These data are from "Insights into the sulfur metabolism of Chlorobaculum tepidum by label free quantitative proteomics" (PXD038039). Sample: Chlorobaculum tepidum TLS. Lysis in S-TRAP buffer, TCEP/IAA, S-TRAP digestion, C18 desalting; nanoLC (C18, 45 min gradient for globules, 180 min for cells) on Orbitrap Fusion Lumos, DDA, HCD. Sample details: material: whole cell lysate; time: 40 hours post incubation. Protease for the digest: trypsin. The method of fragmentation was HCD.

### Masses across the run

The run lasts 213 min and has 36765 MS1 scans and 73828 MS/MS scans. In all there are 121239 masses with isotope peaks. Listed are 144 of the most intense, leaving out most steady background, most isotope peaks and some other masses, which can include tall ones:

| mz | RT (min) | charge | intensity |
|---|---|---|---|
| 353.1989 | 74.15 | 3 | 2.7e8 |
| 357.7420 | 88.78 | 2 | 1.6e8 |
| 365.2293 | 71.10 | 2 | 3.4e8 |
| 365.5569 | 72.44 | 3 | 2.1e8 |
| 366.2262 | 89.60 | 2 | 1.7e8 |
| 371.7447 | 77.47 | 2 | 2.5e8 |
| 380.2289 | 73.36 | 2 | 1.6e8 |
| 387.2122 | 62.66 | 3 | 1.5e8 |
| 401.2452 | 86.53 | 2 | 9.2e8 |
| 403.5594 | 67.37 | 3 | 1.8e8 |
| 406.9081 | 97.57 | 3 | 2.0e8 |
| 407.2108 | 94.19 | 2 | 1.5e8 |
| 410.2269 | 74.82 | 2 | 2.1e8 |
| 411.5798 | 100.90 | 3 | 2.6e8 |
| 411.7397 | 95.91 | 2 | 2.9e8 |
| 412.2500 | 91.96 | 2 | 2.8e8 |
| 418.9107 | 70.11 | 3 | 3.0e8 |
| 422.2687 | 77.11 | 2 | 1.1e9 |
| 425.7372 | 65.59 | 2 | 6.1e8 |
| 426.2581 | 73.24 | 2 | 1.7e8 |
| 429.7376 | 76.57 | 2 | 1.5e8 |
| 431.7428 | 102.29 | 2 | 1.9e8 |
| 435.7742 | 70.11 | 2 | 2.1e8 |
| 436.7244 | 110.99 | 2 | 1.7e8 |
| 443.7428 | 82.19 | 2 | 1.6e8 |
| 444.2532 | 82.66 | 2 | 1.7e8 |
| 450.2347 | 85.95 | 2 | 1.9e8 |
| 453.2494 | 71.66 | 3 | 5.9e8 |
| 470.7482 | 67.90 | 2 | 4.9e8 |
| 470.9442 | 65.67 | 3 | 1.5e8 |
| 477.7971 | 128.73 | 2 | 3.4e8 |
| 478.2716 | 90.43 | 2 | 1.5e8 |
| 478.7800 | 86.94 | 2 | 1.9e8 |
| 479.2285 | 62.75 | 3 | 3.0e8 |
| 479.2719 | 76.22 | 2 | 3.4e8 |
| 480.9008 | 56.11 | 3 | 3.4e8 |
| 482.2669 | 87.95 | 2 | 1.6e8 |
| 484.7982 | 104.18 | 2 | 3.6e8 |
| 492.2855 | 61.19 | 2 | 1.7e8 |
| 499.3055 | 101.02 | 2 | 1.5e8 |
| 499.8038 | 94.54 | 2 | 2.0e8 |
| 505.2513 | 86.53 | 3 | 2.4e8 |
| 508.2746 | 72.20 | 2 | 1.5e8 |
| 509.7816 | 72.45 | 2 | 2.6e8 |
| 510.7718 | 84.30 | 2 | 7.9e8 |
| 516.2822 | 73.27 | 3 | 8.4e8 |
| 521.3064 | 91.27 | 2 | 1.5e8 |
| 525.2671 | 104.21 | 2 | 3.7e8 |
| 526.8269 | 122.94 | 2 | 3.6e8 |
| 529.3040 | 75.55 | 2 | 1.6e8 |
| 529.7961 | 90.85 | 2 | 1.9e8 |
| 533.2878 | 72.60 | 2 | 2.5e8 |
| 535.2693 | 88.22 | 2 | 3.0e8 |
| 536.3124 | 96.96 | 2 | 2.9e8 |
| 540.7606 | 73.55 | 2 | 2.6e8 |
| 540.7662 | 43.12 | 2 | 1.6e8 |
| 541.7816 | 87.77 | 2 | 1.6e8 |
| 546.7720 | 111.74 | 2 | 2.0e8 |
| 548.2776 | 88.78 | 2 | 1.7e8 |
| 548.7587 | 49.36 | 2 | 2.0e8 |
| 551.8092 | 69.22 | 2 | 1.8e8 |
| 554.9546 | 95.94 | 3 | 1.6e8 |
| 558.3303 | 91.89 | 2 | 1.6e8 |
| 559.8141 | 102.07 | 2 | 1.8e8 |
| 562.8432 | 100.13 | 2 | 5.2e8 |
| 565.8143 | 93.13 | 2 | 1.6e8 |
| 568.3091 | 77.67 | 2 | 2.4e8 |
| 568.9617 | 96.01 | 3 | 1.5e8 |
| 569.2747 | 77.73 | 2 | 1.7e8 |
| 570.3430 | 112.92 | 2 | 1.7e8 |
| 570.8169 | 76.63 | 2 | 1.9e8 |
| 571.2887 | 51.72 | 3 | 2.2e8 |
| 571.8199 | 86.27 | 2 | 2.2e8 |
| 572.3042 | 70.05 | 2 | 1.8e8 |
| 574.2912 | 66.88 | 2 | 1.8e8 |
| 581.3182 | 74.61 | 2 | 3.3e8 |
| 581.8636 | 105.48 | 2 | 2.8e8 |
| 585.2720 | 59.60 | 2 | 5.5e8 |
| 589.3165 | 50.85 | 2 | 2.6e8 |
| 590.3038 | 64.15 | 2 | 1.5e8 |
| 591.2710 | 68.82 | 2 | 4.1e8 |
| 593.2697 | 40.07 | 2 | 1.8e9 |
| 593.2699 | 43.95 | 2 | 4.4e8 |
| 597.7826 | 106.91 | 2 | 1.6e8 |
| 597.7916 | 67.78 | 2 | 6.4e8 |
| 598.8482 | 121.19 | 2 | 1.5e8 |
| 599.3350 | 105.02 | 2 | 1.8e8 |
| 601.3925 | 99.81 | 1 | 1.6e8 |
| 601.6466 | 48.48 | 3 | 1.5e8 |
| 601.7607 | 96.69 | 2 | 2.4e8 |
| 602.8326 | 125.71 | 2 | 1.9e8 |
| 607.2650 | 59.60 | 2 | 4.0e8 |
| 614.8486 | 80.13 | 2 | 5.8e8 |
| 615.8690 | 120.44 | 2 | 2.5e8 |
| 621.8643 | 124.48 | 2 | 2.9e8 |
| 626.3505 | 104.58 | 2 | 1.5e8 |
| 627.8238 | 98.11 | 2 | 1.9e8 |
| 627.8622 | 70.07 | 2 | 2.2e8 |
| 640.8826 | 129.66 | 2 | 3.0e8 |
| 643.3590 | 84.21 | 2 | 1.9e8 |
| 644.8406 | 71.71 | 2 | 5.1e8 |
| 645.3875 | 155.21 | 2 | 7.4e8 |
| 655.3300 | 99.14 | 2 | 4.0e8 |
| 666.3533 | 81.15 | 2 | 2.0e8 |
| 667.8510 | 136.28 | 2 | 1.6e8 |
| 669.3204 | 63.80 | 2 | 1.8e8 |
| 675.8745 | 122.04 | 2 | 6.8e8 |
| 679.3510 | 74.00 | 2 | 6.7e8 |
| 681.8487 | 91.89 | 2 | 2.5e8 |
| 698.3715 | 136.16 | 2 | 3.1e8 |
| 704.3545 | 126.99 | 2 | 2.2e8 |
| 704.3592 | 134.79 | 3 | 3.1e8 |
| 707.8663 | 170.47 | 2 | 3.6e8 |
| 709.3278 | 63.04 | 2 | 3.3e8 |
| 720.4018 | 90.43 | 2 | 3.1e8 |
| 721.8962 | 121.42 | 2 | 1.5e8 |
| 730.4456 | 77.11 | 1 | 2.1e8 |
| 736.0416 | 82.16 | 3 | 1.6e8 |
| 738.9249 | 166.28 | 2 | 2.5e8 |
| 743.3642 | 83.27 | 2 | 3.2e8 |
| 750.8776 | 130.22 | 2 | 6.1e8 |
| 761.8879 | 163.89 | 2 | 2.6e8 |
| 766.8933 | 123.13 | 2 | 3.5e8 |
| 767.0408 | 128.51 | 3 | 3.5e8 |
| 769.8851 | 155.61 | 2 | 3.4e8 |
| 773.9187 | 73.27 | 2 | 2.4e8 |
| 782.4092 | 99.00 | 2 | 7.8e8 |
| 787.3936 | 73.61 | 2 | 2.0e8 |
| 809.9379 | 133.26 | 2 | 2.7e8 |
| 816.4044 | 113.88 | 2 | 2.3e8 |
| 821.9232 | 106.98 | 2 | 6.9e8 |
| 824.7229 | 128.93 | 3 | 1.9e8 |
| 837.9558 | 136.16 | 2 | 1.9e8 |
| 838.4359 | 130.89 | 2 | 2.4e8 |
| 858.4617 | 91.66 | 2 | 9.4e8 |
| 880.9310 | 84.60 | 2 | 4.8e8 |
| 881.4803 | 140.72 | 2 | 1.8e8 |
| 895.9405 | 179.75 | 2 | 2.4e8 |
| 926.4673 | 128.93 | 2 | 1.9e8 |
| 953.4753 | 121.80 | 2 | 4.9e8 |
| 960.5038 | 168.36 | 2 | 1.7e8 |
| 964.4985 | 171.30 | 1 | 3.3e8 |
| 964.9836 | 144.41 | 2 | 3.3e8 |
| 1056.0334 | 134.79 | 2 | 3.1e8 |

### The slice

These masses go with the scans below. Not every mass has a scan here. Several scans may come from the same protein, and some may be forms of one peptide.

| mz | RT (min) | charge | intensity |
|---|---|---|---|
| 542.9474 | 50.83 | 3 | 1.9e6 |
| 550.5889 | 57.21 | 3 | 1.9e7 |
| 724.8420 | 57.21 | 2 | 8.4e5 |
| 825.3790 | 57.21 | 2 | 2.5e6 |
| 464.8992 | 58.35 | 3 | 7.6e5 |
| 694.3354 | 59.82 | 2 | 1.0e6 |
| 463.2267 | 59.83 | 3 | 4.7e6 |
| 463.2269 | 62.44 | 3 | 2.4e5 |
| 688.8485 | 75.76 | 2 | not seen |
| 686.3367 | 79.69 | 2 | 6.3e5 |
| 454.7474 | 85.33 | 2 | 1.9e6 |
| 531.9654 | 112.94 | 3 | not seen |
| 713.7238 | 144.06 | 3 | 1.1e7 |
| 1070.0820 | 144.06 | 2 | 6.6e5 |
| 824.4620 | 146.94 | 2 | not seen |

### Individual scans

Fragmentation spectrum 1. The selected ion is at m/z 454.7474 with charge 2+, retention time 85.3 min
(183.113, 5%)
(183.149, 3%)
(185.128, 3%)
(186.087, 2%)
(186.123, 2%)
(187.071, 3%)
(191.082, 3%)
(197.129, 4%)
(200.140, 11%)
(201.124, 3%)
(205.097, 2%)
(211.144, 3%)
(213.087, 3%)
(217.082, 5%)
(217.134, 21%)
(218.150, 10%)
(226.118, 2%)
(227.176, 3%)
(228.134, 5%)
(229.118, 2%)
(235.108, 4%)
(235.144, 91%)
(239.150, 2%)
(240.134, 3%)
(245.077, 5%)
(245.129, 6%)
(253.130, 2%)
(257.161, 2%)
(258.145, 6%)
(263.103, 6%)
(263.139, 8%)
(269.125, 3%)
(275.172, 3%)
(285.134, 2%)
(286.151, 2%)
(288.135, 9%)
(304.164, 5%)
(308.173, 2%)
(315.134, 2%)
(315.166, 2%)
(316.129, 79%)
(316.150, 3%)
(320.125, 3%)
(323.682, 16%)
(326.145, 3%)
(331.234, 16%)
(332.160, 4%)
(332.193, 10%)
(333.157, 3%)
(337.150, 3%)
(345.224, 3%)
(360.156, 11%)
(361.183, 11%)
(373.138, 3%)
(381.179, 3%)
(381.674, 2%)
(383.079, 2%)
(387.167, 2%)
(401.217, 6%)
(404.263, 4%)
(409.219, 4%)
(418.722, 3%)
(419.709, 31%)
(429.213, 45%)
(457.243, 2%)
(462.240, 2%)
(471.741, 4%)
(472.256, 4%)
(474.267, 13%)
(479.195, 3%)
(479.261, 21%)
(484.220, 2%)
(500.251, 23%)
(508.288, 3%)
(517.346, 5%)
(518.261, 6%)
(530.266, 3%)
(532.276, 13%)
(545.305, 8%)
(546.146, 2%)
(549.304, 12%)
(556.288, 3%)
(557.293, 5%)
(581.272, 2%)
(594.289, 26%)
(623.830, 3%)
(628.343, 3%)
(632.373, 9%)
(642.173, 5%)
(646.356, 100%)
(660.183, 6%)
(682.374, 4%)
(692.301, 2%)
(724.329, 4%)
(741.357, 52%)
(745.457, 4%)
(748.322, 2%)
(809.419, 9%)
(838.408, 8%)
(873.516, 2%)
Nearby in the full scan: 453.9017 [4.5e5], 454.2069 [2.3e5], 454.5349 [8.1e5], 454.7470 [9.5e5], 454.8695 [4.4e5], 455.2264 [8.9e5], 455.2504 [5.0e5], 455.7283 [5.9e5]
Marked peaks:
218.150 y2
331.234 y3
549.304 y4
646.356 y5
323.682 y5^2
809.419 y6
263.139 b2
200.140 y2-18
201.124 y2-17
532.276 y4-17
315.166 y5-17^2
245.129 b2-18
235.144 a2
332.193 a3
429.213 internal PW(+31.99)I
479.195 internal YPW(+31.99)
500.251 internal PW(+31.99)IA
Candidates: {"VYPW(+31.99)IAK": "strong, 90%"}

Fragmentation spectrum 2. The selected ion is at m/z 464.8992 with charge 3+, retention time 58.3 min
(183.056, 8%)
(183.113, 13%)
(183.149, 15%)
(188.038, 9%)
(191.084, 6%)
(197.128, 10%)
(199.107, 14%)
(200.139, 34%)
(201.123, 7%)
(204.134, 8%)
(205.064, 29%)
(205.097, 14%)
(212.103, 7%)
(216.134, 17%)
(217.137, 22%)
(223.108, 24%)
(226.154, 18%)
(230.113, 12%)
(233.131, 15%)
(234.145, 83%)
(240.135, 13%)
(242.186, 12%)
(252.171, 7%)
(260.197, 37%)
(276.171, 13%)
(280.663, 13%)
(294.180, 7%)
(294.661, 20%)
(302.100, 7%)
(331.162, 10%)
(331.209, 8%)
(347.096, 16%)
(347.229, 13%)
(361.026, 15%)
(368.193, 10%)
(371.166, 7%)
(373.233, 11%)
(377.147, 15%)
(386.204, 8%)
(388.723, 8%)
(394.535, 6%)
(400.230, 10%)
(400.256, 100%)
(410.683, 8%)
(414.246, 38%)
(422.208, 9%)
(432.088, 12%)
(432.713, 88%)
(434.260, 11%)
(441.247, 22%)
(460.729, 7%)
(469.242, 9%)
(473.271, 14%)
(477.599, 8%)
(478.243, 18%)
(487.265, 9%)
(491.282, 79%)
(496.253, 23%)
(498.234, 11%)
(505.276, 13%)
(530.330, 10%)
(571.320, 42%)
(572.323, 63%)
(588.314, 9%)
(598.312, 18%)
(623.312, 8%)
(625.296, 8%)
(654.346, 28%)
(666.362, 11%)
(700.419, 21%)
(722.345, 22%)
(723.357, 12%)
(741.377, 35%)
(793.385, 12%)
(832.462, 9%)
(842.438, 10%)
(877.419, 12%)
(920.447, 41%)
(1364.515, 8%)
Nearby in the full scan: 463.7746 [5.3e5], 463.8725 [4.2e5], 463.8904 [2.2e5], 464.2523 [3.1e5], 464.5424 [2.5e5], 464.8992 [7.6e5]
Marked peaks:
234.145 y2
347.229 y3
434.260 y4
491.282 y5
654.346 y6
741.377 y7
623.312 y12^2
276.171 b2
505.276 b5
216.134 y2-18
473.271 y5-18
487.265 b5-18
588.314 b6-64
212.103 internal TGA-18
230.113 internal TGA
377.147 internal TGAM(+15.99)
Candidates: {"FKTGAM(+15.99)SYGSISK": "very strong, 99%"}

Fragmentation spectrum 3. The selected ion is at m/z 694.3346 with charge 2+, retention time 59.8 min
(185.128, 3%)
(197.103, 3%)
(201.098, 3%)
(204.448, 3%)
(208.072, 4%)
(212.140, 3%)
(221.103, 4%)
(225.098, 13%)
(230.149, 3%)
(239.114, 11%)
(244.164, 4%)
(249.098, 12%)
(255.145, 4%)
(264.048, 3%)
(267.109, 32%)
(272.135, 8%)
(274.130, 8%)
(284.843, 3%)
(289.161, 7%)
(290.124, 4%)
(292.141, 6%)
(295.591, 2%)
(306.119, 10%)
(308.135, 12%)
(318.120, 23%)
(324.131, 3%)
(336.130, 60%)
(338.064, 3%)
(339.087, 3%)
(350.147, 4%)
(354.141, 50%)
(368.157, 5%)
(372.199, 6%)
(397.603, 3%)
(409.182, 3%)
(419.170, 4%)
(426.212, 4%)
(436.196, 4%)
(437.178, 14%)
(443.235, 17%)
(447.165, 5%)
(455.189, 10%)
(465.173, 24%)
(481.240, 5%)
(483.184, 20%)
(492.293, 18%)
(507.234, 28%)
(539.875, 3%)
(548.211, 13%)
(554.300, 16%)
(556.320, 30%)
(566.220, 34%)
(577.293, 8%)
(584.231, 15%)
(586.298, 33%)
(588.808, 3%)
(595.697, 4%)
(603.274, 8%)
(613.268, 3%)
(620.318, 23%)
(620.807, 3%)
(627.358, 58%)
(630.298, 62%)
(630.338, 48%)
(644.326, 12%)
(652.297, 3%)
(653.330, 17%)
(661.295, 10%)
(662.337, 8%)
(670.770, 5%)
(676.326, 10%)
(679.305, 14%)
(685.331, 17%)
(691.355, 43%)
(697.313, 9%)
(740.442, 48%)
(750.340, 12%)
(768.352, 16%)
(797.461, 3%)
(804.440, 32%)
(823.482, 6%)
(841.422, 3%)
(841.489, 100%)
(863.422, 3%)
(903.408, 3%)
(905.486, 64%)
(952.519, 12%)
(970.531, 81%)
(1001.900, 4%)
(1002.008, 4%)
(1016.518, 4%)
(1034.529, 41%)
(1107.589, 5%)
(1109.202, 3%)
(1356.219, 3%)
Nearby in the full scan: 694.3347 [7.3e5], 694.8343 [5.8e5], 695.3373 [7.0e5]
Marked peaks:
289.161 y2
436.196 y3
507.234 y4
620.318 y5
691.355 y6
804.440 y7
905.486 y8
1034.529 y9
586.298 y10^2
354.141 b3
483.184 b4
584.231 b5
697.313 b6
768.352 b7
272.135 y2-17
372.199 y3-64
419.170 y3-17
443.235 y4-64
556.320 y5-64
627.358 y6-64
740.442 y7-64
841.489 y8-64
970.531 y9-64
1016.518 y9-18
1107.589 y10-64
554.300 y10-64^2
577.293 y10-18^2
620.807 y11-18^2
336.130 b3-18
465.173 b4-18
566.220 b5-18
679.305 b6-18
750.340 b7-18
863.422 b8-18
455.189 a4
662.337 p-64^2
685.331 p-18^2
185.128 internal LA
197.103 internal SH-28
225.098 internal SH
239.114 internal HE-28
249.098 internal HE-18
267.109 internal HE
350.147 internal HET-18
368.157 internal HET
481.240 internal HETL
Candidates: {"ESHETLAIAM(+15.99)NR": "very strong, 99%"}

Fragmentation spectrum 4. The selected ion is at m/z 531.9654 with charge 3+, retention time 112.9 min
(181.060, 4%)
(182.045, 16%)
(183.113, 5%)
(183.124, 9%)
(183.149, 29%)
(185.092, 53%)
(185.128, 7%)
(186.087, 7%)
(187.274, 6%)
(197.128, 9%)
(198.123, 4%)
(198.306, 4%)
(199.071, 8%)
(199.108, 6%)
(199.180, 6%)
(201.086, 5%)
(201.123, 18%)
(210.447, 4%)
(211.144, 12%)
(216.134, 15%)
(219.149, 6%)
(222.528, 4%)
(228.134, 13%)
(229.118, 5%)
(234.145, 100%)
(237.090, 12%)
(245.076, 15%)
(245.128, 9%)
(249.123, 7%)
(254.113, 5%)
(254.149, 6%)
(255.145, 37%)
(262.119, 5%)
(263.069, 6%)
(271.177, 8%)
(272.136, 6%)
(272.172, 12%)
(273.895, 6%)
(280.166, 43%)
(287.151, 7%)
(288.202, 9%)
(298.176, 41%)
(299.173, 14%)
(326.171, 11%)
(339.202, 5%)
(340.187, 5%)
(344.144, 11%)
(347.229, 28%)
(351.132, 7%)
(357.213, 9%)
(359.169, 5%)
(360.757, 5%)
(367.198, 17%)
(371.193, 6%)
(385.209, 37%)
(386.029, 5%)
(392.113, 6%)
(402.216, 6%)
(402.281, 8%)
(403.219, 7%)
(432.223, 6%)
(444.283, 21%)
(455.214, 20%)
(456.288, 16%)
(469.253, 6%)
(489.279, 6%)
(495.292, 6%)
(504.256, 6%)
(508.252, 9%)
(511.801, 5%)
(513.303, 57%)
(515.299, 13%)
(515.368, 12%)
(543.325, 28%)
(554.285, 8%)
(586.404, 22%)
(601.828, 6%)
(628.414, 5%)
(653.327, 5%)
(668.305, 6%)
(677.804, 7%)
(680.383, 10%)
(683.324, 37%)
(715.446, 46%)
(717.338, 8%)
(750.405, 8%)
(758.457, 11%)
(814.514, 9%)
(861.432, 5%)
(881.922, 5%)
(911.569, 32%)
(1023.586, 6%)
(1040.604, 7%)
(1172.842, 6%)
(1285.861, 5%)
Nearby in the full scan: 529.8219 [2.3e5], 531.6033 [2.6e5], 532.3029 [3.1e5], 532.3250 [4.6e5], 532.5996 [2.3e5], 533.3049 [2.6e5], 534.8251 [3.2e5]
Marked peaks:
402.281 y3
515.368 y4
586.404 y5
715.446 y6
814.514 y7
911.569 y8
456.288 y8^2
1040.604 y9
211.144 b2
326.171 b3
455.214 b4
554.285 b5
683.324 b6
1023.586 y9-17
511.801 y9-18^2
861.432 b8-18
183.149 a2
298.176 a3
344.144 internal DEV
Candidates: {"PIDEVEPVEAIVKR": "very strong, 99%"}

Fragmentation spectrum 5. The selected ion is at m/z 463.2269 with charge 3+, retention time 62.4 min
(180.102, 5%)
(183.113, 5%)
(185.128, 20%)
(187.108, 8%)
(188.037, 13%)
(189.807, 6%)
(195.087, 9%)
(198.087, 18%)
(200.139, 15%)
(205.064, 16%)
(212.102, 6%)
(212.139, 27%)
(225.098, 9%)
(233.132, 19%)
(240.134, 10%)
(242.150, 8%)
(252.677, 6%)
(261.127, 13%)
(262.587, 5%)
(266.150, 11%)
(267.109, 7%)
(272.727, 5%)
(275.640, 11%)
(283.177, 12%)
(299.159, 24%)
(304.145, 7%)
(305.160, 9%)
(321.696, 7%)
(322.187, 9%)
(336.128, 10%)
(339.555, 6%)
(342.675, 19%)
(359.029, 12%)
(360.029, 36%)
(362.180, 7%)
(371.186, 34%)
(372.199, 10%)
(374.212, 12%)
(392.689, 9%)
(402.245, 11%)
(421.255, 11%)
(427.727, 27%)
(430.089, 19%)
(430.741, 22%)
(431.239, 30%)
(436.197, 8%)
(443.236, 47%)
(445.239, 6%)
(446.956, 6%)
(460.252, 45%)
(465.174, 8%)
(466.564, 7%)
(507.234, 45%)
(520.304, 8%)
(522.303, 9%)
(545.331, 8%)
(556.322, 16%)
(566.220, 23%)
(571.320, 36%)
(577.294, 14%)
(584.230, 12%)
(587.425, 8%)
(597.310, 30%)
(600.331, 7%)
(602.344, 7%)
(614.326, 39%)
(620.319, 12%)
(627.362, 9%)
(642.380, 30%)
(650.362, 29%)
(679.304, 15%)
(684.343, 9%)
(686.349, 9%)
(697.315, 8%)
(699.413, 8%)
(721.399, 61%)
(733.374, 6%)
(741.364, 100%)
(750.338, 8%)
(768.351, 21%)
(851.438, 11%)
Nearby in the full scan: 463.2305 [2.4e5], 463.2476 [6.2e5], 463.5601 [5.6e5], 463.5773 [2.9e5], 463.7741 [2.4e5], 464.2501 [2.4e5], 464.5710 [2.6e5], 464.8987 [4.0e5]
Same neutral mass as scan 3, at another charge, but 3 min later. The peaks in common include scan 3's b5, b6, b7, y3, y4 and y5.
Marked peaks:
436.197 y3
507.234 y4
620.319 y5
584.230 b5
697.315 b6
768.351 b7
372.199 y3-64
443.236 y4-64
556.322 y5-64
577.294 y10-18^2
336.128 b3-18
465.174 b4-18
566.220 b5-18
679.304 b6-18
750.338 b7-18
Candidates: {"ESHETLAIAM(+15.99)NR": "strong, 90%"}

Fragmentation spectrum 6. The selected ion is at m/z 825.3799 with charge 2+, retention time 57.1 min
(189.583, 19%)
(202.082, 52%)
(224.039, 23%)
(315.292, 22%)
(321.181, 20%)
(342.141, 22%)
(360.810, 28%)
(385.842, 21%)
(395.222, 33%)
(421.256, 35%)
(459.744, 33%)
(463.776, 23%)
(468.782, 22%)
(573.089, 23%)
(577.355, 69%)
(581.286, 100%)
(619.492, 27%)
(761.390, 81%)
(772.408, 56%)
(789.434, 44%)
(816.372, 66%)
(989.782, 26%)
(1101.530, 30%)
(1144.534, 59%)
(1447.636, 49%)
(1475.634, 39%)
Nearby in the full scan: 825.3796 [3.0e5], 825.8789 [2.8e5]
Marked peaks:
421.256 y3
577.355 y4
789.434 y6
459.744 y7^2
581.286 y10^2
202.082 b2
1475.634 b14
772.408 y6-17
1144.534 y10-17
342.141 b4-18
1447.636 a14
816.372 p-18^2
Candidates: {"SNTGEGGEEPDRFVR": "very strong, 99%"}

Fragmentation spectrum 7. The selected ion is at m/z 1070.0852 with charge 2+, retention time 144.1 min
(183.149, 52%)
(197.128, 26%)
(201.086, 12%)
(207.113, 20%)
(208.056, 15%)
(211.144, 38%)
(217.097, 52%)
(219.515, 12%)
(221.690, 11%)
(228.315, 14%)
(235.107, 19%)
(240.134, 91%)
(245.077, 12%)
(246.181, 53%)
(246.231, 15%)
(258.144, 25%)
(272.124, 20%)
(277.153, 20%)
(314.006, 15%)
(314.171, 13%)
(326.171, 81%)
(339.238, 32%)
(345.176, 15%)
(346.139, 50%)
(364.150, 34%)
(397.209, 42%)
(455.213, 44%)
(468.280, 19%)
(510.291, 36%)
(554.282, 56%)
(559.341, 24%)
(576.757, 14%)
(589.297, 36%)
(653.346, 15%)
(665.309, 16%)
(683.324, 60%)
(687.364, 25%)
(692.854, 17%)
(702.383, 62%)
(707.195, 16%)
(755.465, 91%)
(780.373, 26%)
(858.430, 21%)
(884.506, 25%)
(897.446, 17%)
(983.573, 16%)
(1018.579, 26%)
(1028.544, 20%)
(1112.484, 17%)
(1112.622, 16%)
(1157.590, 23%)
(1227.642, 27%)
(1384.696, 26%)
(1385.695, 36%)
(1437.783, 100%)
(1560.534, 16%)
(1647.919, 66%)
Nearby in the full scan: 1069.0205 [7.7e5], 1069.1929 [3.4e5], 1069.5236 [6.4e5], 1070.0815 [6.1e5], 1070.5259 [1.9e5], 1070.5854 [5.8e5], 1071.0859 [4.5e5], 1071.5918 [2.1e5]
Marked peaks:
246.181 y2
559.341 y5
755.465 y7
884.506 y8
983.573 y9
1112.622 y10
1227.642 y11
1437.783 y13
1647.919 y15
235.107 b2
364.150 b3
589.297 b5
702.383 b6
1384.696 b12
692.854 b12^2
217.097 b2-18
346.139 b3-18
207.113 a2
183.149 internal PI-28
197.128 internal PV
201.086 internal EA
211.144 internal PI
240.134 internal EK-18
245.077 internal DE
258.144 internal EK
314.171 internal EAI
326.171 internal PID
339.238 internal KPI
345.176 internal SEK
397.209 internal PVEA
455.213 internal PIDE
468.280 internal EKPI
510.291 internal PVEAI
554.282 internal PIDEV
683.324 internal PIDEVE
1385.695 b12+i
Candidates: {"FSEKPIPIDEVEPVEAIVK": "very strong, 99%"}

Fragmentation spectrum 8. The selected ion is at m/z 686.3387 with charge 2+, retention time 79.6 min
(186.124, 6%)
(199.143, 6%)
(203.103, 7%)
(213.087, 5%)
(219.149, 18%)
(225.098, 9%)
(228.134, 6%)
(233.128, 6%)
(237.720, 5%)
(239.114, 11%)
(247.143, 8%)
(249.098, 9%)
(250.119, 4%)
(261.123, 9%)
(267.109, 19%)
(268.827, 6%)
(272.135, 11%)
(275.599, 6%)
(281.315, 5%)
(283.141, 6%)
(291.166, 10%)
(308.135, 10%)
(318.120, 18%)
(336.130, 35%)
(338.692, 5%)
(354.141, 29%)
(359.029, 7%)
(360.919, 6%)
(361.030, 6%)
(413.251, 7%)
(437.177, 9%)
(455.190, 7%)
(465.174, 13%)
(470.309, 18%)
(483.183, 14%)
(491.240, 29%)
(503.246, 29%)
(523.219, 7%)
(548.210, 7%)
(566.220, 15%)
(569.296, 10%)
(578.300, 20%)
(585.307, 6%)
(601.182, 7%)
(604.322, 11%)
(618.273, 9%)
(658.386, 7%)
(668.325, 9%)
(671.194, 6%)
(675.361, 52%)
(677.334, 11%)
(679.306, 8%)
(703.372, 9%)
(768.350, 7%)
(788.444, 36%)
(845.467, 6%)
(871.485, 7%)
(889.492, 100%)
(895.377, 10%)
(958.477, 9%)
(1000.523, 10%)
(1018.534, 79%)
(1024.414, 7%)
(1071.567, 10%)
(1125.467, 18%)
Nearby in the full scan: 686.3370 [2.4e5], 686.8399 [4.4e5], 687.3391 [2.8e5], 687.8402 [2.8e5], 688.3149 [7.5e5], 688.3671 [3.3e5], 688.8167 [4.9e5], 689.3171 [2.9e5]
Relative to scan 3, this peptide measures about 15.99 Da lighter. Shared peaks include scan 3's b3, b4 and b7. Shifted by that mass: scan 3's y4 to 491.240, y5 to 604.322, y6 to 675.361, y7 to 788.444, y8 to 889.492.
Marked peaks:
491.240 y4
604.322 y5
675.361 y6
788.444 y7
889.492 y8
1018.534 y9
578.300 y10^2
354.141 b3
483.183 b4
768.350 b7
272.135 y2-17
871.485 y8-18
1000.523 y9-18
569.296 y10-18^2
336.130 b3-18
465.174 b4-18
566.220 b5-18
679.306 b6-18
455.190 a4
677.334 p-18^2
225.098 internal SH
239.114 internal HE-28
249.098 internal HE-18
267.109 internal HE
Candidates: {"ESHETLAIAMNR": "very strong, 99%"}
Likely interfering peptide: NGKLNIIDPDSGK/2 at m/z 685.87, with y3 291.166, b4 413.251, y5 503.246, y6 618.273, y10 1071.567

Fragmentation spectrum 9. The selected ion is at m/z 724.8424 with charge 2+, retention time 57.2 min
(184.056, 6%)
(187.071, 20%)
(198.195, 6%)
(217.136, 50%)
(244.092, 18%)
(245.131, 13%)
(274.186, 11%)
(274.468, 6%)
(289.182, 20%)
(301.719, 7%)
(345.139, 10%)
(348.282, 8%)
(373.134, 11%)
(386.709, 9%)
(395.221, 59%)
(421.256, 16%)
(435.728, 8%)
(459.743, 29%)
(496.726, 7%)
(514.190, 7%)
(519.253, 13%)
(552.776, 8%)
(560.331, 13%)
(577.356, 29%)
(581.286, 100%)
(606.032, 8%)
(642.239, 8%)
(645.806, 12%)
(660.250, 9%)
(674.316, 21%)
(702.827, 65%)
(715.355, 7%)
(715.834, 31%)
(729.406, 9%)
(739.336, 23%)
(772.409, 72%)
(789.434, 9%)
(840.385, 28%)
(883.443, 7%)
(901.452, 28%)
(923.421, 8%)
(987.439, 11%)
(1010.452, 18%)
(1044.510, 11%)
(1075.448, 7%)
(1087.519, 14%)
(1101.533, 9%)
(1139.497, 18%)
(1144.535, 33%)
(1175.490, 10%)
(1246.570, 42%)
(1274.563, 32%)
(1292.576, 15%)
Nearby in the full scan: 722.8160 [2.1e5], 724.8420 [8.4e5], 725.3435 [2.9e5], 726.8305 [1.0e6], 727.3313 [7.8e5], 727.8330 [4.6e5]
Against scan 6, this peptide measures about 201.08 Da lighter. The two peak together, so the shorter may have broken off the longer in the ion source. The peaks in common include scan 6's y3, y4, y6, y7^2 and y10^2. Shifted by that mass: that scan's b14 to 1274.563 (b12 here).
Marked peaks:
274.186 y2
421.256 y3
577.356 y4
789.434 y6
395.221 y6^2
459.743 y7^2
552.776 y9^2
581.286 y10^2
645.806 y11^2
674.316 y12^2
345.139 b4
660.250 b7
1175.490 b11
1274.563 b12
560.331 y4-17
772.409 y6-17
386.709 y6-17^2
901.452 y7-17
1087.519 y9-17
1144.535 y10-17
642.239 b7-18
1246.570 a12
715.834 p-18^2
187.071 internal GE
244.092 internal GEG
373.134 internal EGGE
Candidates: {"TGEGGEEPDRFVR": "very strong, 99%"}

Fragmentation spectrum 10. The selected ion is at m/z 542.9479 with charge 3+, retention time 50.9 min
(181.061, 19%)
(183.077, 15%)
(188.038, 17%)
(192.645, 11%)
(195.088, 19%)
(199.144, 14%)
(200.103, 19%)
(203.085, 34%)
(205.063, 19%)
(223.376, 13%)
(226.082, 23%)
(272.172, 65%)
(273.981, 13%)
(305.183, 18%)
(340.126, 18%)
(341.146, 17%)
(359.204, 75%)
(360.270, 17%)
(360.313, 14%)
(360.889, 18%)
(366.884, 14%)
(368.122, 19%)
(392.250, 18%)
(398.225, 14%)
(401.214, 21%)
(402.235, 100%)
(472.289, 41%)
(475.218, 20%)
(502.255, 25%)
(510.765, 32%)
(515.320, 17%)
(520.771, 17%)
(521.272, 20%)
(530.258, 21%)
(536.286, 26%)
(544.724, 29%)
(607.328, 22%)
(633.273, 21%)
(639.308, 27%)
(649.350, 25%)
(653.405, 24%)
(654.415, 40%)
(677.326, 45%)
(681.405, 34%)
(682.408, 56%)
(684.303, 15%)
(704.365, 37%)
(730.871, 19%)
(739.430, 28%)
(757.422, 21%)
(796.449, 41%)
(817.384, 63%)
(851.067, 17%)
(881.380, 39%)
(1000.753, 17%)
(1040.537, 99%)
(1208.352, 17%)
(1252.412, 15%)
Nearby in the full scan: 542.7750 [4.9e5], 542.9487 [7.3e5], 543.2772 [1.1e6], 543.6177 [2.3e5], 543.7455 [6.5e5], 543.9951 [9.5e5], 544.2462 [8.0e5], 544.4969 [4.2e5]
Marked peaks:
305.183 y3
402.235 y4
515.320 y5
757.422 y8
1040.537 y11
520.771 y11^2
203.085 b2
704.365 y15-17^2
341.146 internal PGEG
521.272 y11^2+i
Candidates: {"MAQGAKPGEGGQLPGTK": "strong, 90%"}
Likely interfering peptide: GM(+15.99)GM(+15.99)FEEPR/2 at m/z 543.22, with b2 205.063, y2 272.172, y3 401.214, y4 530.258, y5 677.326, y7 881.380

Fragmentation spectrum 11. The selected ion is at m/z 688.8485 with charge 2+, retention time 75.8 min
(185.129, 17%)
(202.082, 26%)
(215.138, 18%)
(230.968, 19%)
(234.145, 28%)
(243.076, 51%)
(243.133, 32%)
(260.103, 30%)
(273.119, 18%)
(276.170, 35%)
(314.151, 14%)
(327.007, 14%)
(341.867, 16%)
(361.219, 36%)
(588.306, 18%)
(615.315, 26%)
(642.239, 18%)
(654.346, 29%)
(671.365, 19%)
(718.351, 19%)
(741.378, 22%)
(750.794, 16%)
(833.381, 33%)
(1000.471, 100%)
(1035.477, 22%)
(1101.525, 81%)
Against scan 2, this peptide measures about 15.99 Da lighter. The peaks in common include that scan's b2, y2, y6 and y7. Shifted by that mass, divided by the ion's charge: scan 2's y12^2 to 615.315.
Marked peaks:
234.145 y2
654.346 y6
741.378 y7
1000.471 y10
1101.525 y11
615.315 y12^2
276.170 b2
Candidates: {"FKTGAMSYGSISK": "very strong, 99%"}

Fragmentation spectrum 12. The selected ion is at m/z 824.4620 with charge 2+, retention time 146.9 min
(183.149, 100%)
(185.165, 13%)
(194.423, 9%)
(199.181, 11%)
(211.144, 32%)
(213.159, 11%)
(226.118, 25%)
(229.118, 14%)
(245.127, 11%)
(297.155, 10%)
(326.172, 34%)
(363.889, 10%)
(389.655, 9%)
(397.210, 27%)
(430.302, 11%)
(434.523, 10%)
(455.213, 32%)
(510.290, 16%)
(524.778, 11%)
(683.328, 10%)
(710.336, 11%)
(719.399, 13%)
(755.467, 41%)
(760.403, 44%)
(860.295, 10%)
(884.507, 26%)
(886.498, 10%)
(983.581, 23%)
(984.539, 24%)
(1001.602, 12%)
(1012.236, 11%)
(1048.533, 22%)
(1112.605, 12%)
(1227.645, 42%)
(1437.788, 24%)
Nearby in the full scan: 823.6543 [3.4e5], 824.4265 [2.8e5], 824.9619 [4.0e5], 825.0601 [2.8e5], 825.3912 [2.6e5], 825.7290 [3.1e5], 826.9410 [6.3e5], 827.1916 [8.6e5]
Compared with scan 7, this peptide measures about 491.25 Da lighter. Recurring here: scan 7's y7, y8, y9, y11 and y13.
Marked peaks:
430.302 y4
755.467 y7
884.507 y8
983.581 y9
1227.645 y11
1437.788 y13
719.399 y13^2
211.144 b2
183.149 a2
185.165 internal IV-28
213.159 internal IV
229.118 internal ID
326.172 internal PID
397.210 internal PVEA
455.213 internal PIDE
510.290 internal PVEAI
683.328 internal PIDEVE
Candidates: {"PIPIDEVEPVEAIVK": "very strong, 99%"}

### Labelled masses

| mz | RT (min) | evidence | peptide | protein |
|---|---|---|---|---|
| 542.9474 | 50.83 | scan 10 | MAQGAKPGEGGQLPGTK | gltB |
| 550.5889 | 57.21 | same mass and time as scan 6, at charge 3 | SNTGEGGEEPDRFVR | gltB |
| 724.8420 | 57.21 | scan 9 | TGEGGEEPDRFVR | gltB |
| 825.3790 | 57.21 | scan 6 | SNTGEGGEEPDRFVR | gltB |
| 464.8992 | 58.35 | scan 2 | FKTGAM(+15.99)SYGSISK | gltB |
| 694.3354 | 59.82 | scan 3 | ESHETLAIAM(+15.99)NR | gltB |
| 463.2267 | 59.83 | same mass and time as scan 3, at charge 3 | ESHETLAIAM(+15.99)NR | gltB |
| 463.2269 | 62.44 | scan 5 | ESHETLAIAM(+15.99)NR | gltB |
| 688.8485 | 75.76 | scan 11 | FKTGAMSYGSISK | gltB |
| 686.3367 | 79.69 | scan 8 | ESHETLAIAMNR | gltB |
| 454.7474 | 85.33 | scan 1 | VYPW(+31.99)IAK | gltB |
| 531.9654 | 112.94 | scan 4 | PIDEVEPVEAIVKR | gltB |
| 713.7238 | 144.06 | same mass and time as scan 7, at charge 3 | FSEKPIPIDEVEPVEAIVK | gltB |
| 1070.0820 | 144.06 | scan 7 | FSEKPIPIDEVEPVEAIVK | gltB |
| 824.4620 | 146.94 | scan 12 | PIPIDEVEPVEAIVK | gltB |

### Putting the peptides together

- Scans 1, 2, 3, 4, 5, 6, 7, 8, 9, 10, 11 and 12: 9 peptides of Glutamate synthase [NADPH] large chain (gltB, Q8KFC6). These scans cover residues 868-912, 917-931 and 967-990 of its 1538 residues.